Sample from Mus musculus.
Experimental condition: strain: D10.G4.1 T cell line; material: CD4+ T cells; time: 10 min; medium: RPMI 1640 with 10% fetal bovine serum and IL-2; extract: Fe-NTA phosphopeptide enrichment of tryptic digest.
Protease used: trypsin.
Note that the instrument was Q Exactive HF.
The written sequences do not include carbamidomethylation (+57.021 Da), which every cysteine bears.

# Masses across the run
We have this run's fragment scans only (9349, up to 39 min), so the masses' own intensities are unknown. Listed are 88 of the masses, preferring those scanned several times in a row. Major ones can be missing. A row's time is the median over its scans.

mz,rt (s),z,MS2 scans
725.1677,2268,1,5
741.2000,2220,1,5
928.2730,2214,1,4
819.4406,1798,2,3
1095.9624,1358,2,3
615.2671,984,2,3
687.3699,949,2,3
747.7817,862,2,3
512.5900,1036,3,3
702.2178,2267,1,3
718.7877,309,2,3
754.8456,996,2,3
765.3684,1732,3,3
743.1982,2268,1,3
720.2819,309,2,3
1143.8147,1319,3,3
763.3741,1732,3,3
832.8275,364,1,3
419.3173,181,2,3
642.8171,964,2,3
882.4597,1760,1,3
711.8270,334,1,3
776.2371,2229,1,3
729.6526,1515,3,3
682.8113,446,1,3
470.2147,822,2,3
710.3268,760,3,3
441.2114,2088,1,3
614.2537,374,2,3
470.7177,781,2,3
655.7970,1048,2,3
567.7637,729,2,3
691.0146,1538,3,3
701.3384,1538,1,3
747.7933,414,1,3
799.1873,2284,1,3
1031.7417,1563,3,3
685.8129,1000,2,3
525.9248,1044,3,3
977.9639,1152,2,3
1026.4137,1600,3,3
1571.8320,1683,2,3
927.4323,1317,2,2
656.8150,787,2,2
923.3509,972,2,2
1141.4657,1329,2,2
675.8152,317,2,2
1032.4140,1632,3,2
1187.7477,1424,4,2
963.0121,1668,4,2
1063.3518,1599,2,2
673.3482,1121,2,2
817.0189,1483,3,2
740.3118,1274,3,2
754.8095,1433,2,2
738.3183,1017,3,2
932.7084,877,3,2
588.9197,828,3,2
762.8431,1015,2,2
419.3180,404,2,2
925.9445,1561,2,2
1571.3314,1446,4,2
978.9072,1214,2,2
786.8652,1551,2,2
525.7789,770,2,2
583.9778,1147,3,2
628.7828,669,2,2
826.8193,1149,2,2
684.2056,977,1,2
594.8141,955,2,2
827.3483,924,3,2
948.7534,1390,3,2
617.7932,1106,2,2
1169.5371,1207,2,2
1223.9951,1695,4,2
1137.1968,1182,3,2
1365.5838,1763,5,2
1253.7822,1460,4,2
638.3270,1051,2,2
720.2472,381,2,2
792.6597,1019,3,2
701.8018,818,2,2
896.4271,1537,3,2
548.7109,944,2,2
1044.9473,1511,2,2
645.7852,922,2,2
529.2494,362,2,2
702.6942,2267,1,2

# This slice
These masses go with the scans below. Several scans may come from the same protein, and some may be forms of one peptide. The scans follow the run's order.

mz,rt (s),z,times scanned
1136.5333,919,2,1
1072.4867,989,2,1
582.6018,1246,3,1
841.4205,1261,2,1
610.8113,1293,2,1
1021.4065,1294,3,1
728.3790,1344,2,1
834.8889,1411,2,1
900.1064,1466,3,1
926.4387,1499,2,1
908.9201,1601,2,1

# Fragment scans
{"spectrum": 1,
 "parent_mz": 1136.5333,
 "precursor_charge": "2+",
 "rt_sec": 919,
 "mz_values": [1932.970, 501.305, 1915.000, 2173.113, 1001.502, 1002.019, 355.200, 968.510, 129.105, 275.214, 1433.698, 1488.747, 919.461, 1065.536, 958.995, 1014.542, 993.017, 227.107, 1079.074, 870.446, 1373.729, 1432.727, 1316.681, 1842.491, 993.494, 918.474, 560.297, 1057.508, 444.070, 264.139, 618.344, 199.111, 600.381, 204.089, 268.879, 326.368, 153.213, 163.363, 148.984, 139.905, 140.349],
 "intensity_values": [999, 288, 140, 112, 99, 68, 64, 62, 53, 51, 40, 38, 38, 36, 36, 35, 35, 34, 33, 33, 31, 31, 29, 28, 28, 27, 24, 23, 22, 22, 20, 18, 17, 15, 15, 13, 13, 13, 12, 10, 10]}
Putative peptide: ATS(ph)PPHLDGTSNPESTVPEKK
Conf.: highly likely
From: Protein PML (Pml, Q60953)
Labelled peaks: {"y2": 275.21, "y4": 501.31, "y5": 600.38, "y9": 1014.54, "y12": 1316.68, "y13": 1373.73, "y14": 1488.75, "y17(2+)": 918.47, "y18": 1932.97, "y1-18": 129.11, "y18-18": 1915.00, "y19-98(2+)": 1001.50, "internal-PE-28": 199.11, "internal-PE": 227.11, "internal-PEK": 355.20}

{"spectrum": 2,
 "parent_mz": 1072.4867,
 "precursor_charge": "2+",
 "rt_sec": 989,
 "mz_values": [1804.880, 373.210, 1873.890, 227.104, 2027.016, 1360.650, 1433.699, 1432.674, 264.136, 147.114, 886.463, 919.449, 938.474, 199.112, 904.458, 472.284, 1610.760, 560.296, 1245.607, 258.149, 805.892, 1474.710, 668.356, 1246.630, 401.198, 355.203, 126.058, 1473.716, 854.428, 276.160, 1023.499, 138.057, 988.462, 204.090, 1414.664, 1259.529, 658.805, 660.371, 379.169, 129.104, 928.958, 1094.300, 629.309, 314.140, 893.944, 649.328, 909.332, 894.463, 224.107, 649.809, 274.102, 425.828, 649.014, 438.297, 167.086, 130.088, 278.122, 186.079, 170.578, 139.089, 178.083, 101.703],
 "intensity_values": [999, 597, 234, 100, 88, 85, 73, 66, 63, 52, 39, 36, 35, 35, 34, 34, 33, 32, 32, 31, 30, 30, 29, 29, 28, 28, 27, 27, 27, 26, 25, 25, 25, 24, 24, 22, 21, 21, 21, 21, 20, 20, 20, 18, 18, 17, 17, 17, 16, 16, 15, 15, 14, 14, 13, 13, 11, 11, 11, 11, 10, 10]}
Compared with scan 1, this peptide measures about 128.09 Da lighter. Shifted by that mass, divided by the ion's charge: that scan's y4 to 373.21 (y3 here), y5 to 472.28 (y4 here), y9 to 886.46 (y8 here), y14 to 1360.65 (y13 here), y17(2+) to 854.43 (y16(2+) here).
Putative peptide: ATS(ph)PPHLDGTSNPESTVPEK
Conf.: highly likely
From: Protein PML (Pml, Q60953)
Labelled peaks: {"y1": 147.11, "y2": 276.16, "y3": 373.21, "y4": 472.28, "y6": 660.37, "y8": 886.46, "y12": 1245.61, "y13": 1360.65, "y14": 1473.72, "y15": 1610.76, "y15(2+)": 805.89, "y16(2+)": 854.43, "y17": 1804.88, "y1-18": 129.10, "y1-17": 130.09, "y2-18": 258.15, "y3-18": 355.20, "y17-18(2+)": 893.94, "y18-98": 1873.89, "b13-98(2+)": 629.31, "p-98(2+)": 1023.50, "internal-PE": 227.10, "internal-PES": 314.14, "y14 M+1": 1474.71}

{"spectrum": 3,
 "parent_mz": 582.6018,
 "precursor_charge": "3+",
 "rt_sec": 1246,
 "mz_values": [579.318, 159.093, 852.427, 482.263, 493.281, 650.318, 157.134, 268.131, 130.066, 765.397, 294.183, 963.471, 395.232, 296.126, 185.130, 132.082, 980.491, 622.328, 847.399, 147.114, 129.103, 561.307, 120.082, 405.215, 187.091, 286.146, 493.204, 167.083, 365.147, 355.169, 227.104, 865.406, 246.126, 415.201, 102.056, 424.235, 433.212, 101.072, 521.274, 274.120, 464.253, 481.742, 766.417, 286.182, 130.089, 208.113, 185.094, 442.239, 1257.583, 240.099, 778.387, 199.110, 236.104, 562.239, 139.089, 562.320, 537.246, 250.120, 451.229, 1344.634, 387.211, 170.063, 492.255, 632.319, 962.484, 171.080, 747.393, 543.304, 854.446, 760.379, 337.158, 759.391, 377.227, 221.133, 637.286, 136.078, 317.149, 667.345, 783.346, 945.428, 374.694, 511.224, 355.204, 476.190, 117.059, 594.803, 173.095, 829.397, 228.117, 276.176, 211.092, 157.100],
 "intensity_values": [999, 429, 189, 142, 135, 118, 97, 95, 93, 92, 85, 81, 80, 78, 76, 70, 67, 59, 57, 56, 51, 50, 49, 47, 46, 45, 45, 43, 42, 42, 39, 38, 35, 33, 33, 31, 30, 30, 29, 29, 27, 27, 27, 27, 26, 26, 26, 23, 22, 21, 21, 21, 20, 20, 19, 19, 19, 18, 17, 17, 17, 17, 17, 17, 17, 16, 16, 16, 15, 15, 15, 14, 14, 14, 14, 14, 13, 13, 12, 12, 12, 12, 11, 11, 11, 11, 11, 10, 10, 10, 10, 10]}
Putative peptide: LATSS(ph)PEQSWPSTFK
Conf.: more likely than not
Also possible: LATS(ph)SPEQSWPSTFK, less likely
The site of the modification is ambiguous.
From: Protein PML (Pml, Q60953)
Labelled peaks (top candidate): {"y1": 147.11, "y2": 294.18, "y3": 395.23, "y4": 482.26, "y5": 579.32, "y6": 765.40, "y7": 852.43, "y8": 980.49, "b2": 185.13, "b3": 286.18, "y1-18": 129.10, "y1-17": 130.09, "y4-18": 464.25, "y5-18": 561.31, "y6-18": 747.39, "y6-17(2+)": 374.69, "y8-18": 962.48, "y8-17": 963.47, "y8-18(2+)": 481.74, "b4-18": 355.20, "a2": 157.13, "internal-PS-28": 157.10, "internal-PS-18": 167.08, "internal-PS": 185.09, "internal-PE-28": 199.11, "internal-PE": 227.10, "internal-SW-28": 246.13, "internal-SW": 274.12, "internal-PSTF": 433.21, "immonium Q": 101.07, "immonium E": 102.06, "immonium F": 120.08, "immonium W": 159.09}

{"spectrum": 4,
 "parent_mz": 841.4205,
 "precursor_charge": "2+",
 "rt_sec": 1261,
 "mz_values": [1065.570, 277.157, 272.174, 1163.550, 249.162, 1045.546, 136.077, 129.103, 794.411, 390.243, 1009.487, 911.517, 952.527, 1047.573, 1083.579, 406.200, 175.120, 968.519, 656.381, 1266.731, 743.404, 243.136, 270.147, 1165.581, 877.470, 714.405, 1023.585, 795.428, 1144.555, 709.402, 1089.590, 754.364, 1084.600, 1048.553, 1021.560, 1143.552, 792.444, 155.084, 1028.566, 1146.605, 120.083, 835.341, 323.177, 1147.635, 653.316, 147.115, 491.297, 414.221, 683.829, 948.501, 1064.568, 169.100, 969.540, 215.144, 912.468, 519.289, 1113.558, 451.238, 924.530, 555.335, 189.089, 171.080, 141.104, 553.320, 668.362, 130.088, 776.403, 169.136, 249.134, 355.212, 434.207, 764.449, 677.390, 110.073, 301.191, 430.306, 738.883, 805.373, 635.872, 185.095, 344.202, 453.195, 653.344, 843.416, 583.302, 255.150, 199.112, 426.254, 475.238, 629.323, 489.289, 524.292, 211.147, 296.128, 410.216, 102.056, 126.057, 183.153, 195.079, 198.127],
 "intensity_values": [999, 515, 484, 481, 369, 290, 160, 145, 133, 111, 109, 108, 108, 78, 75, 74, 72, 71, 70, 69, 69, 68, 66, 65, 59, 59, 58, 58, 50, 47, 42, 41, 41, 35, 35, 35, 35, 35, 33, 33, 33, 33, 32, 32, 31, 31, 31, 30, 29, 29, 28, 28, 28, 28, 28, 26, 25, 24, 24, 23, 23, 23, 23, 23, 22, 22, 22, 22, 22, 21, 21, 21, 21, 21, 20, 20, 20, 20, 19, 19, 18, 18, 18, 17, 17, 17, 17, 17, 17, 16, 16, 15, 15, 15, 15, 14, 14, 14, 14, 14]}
Putative peptide: IYLEPGPASTSLT(ph)PR
Conf.: highly likely
From: B-cell lymphoma/leukemia 11B (Bcl11b, Q99PV8)
Labelled peaks: {"y1": 175.12, "y2": 272.17, "y3": 453.20, "y5": 653.32, "y6": 754.36, "y9": 1009.49, "y11": 1163.55, "b2": 277.16, "b3": 390.24, "b4": 519.29, "y2-17": 255.15, "y3-98": 355.21, "y5-98": 555.34, "y6-98": 656.38, "y7-98": 743.40, "y9-98": 911.52, "y10-98": 968.52, "y11-98": 1065.57, "a2": 249.16, "p-98(2+)": 792.44, "internal-PA-28": 141.10, "internal-PG": 155.08, "internal-PA": 169.10, "internal-ST-18": 171.08, "internal-ST": 189.09, "internal-LE": 243.14, "internal-PGPA": 323.18, "internal-YLE": 406.20, "immonium E": 102.06, "immonium Y": 136.08}

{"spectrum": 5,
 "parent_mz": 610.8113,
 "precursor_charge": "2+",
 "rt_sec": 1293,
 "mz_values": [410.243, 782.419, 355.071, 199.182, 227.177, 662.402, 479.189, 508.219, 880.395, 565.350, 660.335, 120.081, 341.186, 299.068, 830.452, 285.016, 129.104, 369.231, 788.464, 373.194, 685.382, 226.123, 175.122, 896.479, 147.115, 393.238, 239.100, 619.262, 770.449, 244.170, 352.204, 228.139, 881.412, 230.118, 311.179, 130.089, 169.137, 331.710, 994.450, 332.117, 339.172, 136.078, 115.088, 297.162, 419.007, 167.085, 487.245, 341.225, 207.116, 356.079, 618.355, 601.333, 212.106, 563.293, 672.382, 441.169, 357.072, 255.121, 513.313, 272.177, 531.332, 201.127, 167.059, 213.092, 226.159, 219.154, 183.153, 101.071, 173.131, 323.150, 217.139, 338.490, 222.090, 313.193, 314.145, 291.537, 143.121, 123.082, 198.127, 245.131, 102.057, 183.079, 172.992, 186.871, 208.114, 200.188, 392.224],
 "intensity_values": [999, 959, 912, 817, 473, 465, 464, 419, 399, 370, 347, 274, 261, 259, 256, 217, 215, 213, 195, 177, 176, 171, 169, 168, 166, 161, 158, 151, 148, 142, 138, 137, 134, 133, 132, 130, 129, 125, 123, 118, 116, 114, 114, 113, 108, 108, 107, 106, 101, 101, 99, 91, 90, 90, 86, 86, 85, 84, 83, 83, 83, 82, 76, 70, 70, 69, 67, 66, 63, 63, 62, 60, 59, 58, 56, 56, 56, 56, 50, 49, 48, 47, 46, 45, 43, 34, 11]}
Putative peptide: LLNPFQPS(ph)PK
Conf.: almost certain
From: B-cell lymphoma/leukemia 11B (Bcl11b, Q99PV8)
Labelled peaks: {"y1": 147.12, "y2": 244.17, "y4": 508.22, "y7": 880.40, "y8": 994.45, "b2": 227.18, "b3": 341.23, "y1-18": 129.10, "y1-17": 130.09, "y2-18": 226.16, "y3-98": 313.19, "y4-98": 410.24, "y5-17": 619.26, "y6-98": 685.38, "y7-98": 782.42, "y8-98": 896.48, "a2": 199.18, "internal-PFQ": 373.19, "immonium Q": 101.07, "immonium F": 120.08}

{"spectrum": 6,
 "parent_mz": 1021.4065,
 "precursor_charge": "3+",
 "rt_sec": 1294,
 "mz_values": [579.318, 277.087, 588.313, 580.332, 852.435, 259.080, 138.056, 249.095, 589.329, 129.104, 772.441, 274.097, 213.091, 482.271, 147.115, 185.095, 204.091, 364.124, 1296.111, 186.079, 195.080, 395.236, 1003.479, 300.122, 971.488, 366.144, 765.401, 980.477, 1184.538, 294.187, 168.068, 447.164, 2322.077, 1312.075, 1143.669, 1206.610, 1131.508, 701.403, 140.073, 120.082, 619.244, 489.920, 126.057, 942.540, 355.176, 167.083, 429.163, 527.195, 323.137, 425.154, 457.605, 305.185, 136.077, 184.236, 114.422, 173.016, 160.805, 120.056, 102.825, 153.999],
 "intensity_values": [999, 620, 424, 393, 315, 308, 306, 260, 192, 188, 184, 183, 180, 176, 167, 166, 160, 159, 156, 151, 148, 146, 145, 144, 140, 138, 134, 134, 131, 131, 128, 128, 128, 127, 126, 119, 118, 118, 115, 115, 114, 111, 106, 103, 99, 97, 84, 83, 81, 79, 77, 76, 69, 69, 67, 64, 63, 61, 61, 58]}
Putative peptide: M(ox)ESTEENEDRLATS(ph)S(ph)PEQSWPSTFK
Conf.: about even
Also possible: M(ox)ESTEENEDRLAT(ph)SS(ph)PEQSWPSTFK, less likely; M(ox)ESTEENEDRLAT(ph)S(ph)SPEQSWPSTFK, less likely
The site of the modification is ambiguous.
From: Protein PML (Pml, Q60953)
Labelled peaks (top candidate): {"y1": 147.12, "y2": 294.19, "y3": 395.24, "y4": 482.27, "y5": 579.32, "y6": 765.40, "y7": 852.44, "y8": 980.48, "y10": 1206.61, "b2": 277.09, "b3": 364.12, "b10(2+)": 619.24, "y1-18": 129.10, "b2-64": 213.09, "b2-18": 259.08, "b3-64": 300.12, "b4-18": 447.16, "a2": 249.10, "immonium F": 120.08}

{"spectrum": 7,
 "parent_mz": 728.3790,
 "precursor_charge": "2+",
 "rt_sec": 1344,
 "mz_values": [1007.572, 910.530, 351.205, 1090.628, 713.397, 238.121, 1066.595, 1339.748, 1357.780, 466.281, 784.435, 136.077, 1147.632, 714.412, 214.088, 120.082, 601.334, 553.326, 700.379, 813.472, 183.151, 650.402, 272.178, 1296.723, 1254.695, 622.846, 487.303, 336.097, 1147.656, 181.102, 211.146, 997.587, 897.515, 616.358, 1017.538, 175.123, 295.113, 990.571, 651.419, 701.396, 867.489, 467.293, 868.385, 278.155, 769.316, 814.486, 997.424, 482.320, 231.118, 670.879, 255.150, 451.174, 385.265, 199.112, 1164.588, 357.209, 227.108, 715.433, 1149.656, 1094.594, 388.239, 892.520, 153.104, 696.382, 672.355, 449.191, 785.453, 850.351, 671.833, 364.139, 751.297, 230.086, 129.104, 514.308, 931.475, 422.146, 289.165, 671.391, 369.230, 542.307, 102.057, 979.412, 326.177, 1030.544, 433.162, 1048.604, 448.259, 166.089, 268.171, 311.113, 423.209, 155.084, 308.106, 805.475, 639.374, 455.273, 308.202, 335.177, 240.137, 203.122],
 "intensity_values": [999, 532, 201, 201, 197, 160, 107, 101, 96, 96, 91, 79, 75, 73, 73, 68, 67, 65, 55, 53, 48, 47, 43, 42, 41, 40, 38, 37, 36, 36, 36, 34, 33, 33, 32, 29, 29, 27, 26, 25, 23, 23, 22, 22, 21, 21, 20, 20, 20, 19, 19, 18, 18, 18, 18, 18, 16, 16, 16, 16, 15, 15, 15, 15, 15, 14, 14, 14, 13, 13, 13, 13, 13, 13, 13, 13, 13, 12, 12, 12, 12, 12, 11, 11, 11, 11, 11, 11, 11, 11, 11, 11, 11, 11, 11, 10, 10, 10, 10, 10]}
Putative peptide: LPGT(ph)PPLFSPPPR
Conf.: almost certain
From: B-cell lymphoma/leukemia 11B (Bcl11b, Q99PV8)
Labelled peaks: {"y1": 175.12, "y2": 272.18, "y3": 369.23, "y4": 466.28, "y6": 700.38, "y7": 813.47, "y8": 910.53, "y9": 1007.57, "y12(2+)": 671.83, "b2": 211.15, "b3": 268.17, "b4": 449.19, "y2-17": 255.15, "y8-18": 892.52, "y10-98": 1090.63, "y11-98": 1147.63, "y12-98(2+)": 622.85, "b4-98": 351.21, "b5-98": 448.26, "b8-98": 805.48, "a2": 183.15, "internal-PG": 155.08, "internal-PPL": 308.20, "internal-PGT(ph)": 336.10, "internal-PPLF": 455.27, "immonium F": 120.08}

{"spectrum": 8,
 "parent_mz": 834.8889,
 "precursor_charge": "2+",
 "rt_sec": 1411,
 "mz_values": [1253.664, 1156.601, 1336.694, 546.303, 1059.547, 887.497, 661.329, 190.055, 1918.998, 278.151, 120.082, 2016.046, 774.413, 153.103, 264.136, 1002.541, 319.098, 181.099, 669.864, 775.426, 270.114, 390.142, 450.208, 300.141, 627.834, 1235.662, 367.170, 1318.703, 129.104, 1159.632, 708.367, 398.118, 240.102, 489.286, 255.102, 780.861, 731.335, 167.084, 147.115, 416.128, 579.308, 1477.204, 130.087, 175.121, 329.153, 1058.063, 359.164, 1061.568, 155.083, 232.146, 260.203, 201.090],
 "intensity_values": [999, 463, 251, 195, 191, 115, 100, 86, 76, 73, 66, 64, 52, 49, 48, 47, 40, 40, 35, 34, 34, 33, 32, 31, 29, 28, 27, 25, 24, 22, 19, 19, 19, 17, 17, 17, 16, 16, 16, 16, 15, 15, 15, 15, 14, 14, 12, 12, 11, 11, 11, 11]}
Putative peptide: FST(ph)PPGDLLDGGLSGR
Conf.: highly likely
Also possible: FS(ph)TPPGDLLDGGLSGR, less likely
The site of the modification is ambiguous.
From: B-cell lymphoma/leukemia 11B (Bcl11b, Q99PV8)
Labelled peaks (top candidate): {"y1": 175.12, "y2": 232.15, "y5": 489.29, "y6": 546.30, "y7": 661.33, "y8": 774.41, "y9": 887.50, "y10": 1002.54, "y11": 1059.55, "y12": 1156.60, "y13": 1253.66, "b3": 416.13, "y13-18": 1235.66, "y14-98": 1336.69, "b3-18": 398.12, "internal-PG": 155.08, "immonium F": 120.08}

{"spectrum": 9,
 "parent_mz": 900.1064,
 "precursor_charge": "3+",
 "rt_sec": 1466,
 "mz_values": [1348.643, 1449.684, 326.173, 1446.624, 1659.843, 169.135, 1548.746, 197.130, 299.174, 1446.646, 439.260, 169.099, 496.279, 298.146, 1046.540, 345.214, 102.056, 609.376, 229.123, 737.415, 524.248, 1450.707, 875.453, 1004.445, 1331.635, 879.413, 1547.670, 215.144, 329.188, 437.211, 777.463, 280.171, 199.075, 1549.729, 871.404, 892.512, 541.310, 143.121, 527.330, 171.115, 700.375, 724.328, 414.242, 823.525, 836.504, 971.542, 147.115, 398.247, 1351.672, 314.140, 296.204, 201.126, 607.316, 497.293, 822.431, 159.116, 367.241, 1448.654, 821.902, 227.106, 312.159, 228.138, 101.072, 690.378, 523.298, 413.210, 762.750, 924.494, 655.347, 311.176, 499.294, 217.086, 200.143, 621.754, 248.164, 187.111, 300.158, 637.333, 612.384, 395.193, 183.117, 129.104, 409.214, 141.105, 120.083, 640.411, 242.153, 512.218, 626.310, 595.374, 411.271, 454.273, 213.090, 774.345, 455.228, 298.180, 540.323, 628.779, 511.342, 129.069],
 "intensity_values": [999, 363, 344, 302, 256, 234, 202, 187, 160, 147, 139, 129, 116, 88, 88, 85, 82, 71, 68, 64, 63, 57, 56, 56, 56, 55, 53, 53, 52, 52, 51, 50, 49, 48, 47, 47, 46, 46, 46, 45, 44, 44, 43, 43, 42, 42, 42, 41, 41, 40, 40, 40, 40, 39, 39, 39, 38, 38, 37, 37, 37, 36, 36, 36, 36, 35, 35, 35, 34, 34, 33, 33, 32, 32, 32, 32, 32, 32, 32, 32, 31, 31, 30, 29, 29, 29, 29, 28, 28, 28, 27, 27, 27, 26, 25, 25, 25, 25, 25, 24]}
Putative peptide: VSEPVEIGIQVTPDEDDHLLS(ph)PTK
Conf.: almost certain
From: B-cell lymphoma/leukemia 11B (Bcl11b, Q99PV8)
Labelled peaks: {"y1": 147.12, "y2": 248.16, "y3": 345.21, "y4": 512.22, "y7": 875.45, "y12": 1446.62, "y13": 1547.67, "y13(2+)": 774.35, "b2": 187.11, "b4": 413.21, "b9": 924.49, "y1-18": 129.10, "y4-98": 414.24, "y5-98": 527.33, "y6-98": 640.41, "y7-98": 777.46, "y8-98": 892.51, "y11-98(2+)": 626.31, "y12-98": 1348.64, "y13-98": 1449.68, "y14-98": 1548.75, "y15-17(2+)": 879.41, "b2-18": 169.10, "b3-18": 298.15, "b4-18": 395.19, "a2": 159.12, "internal-VTP-18": 280.17, "internal-VTP": 298.18, "internal-GIQ": 299.17, "internal-EIG": 300.16, "internal-QVT-18": 311.18, "internal-SEP": 314.14, "internal-EPV": 326.17, "internal-QVT": 329.19, "internal-GIQV": 398.25, "internal-PVEI": 439.26, "immonium Q": 101.07, "immonium E": 102.06}

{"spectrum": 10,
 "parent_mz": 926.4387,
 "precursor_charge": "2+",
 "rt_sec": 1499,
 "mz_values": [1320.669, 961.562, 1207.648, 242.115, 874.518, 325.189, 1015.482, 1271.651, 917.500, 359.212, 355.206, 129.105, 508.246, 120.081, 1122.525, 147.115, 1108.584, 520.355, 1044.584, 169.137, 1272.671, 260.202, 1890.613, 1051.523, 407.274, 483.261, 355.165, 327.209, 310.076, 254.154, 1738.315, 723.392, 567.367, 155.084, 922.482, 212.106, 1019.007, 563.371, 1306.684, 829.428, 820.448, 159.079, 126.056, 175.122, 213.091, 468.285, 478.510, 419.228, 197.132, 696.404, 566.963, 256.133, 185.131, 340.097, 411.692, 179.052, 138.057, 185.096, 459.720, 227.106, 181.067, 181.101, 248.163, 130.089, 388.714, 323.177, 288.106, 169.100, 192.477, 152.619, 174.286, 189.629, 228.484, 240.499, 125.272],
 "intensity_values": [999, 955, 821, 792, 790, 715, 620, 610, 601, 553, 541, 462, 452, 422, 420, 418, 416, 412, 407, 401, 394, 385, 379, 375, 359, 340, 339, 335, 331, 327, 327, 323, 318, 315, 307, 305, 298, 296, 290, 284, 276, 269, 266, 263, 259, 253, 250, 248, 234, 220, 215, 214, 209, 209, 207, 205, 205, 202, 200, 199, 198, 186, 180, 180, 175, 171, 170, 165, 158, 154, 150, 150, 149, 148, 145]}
Putative peptide: TGT(ph)LQYM(ox)SPEQLFLK
Conf.: almost certain
From: Interferon-induced, double-stranded RNA-activated protein kinase (Eif2ak2, Q03963)
Labelled peaks: {"y1": 147.12, "y2": 260.20, "y3": 407.27, "y4": 520.36, "y7": 874.52, "y8": 961.56, "y9": 1108.58, "y10": 1271.65, "b2": 159.08, "b3": 340.10, "y1-18": 129.11, "y1-17": 130.09, "y9-64": 1044.58, "y10-64": 1207.65, "b3-98": 242.12, "b4-98": 355.21, "b5-98": 483.26, "immonium F": 120.08}

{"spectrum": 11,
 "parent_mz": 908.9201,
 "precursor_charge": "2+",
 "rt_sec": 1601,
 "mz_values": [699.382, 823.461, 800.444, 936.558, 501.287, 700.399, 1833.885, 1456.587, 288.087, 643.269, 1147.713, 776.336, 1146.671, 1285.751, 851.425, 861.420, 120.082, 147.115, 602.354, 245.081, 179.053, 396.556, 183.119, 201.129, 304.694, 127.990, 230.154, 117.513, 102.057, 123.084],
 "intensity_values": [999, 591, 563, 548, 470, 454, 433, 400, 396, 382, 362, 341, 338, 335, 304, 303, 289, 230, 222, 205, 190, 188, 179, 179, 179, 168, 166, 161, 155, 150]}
Putative peptide: DGDESS(ph)PILTSFELVK
Conf.: more likely than not
Also possible: DGDES(ph)SPILTSFELVK, less likely
The site of the modification is ambiguous.
From: Phosphatidylinositol 3-kinase catalytic subunit type 3 (Pik3c3, Q6PF93)
Labelled peaks (top candidate): {"y1": 147.12, "y7": 823.46, "y8": 936.56, "y10": 1146.67, "y15(2+)": 851.43, "b3": 288.09, "immonium E": 102.06, "immonium F": 120.08}

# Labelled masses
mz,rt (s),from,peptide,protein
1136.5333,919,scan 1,ATS(ph)PPHLDGTSNPESTVPEKK,Pml
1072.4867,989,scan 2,ATS(ph)PPHLDGTSNPESTVPEK,Pml
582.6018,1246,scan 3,LATSS(ph)PEQSWPSTFK (site uncertain),Pml
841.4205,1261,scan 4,IYLEPGPASTSLT(ph)PR,Bcl11b
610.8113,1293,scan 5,LLNPFQPS(ph)PK,Bcl11b
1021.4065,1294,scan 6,M(ox)ESTEENEDRLATS(ph)S(ph)PEQSWPSTFK (site uncertain),Pml
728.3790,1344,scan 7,LPGT(ph)PPLFSPPPR,Bcl11b
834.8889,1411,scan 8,FST(ph)PPGDLLDGGLSGR (site uncertain),Bcl11b
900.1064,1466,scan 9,VSEPVEIGIQVTPDEDDHLLS(ph)PTK,Bcl11b
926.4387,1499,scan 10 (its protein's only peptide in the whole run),TGT(ph)LQYM(ox)SPEQLFLK,Eif2ak2 (rests on one peptide)
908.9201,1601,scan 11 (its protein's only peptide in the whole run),DGDESS(ph)PILTSFELVK (site uncertain),Pik3c3 (rests on one peptide)

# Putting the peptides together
- Scans 1, 2, 3 and 6: 4 peptides of Protein PML (Pml, Q60953). These scans cover residues 501-546 of its 885 residues.
- Scans 4, 5, 7, 8 and 9: 5 peptides of B-cell lymphoma/leukemia 11B (Bcl11b, Q99PV8). These scans cover residues 108-131, 248-262, 310-322, 391-400 and 742-757 of its 884 residues.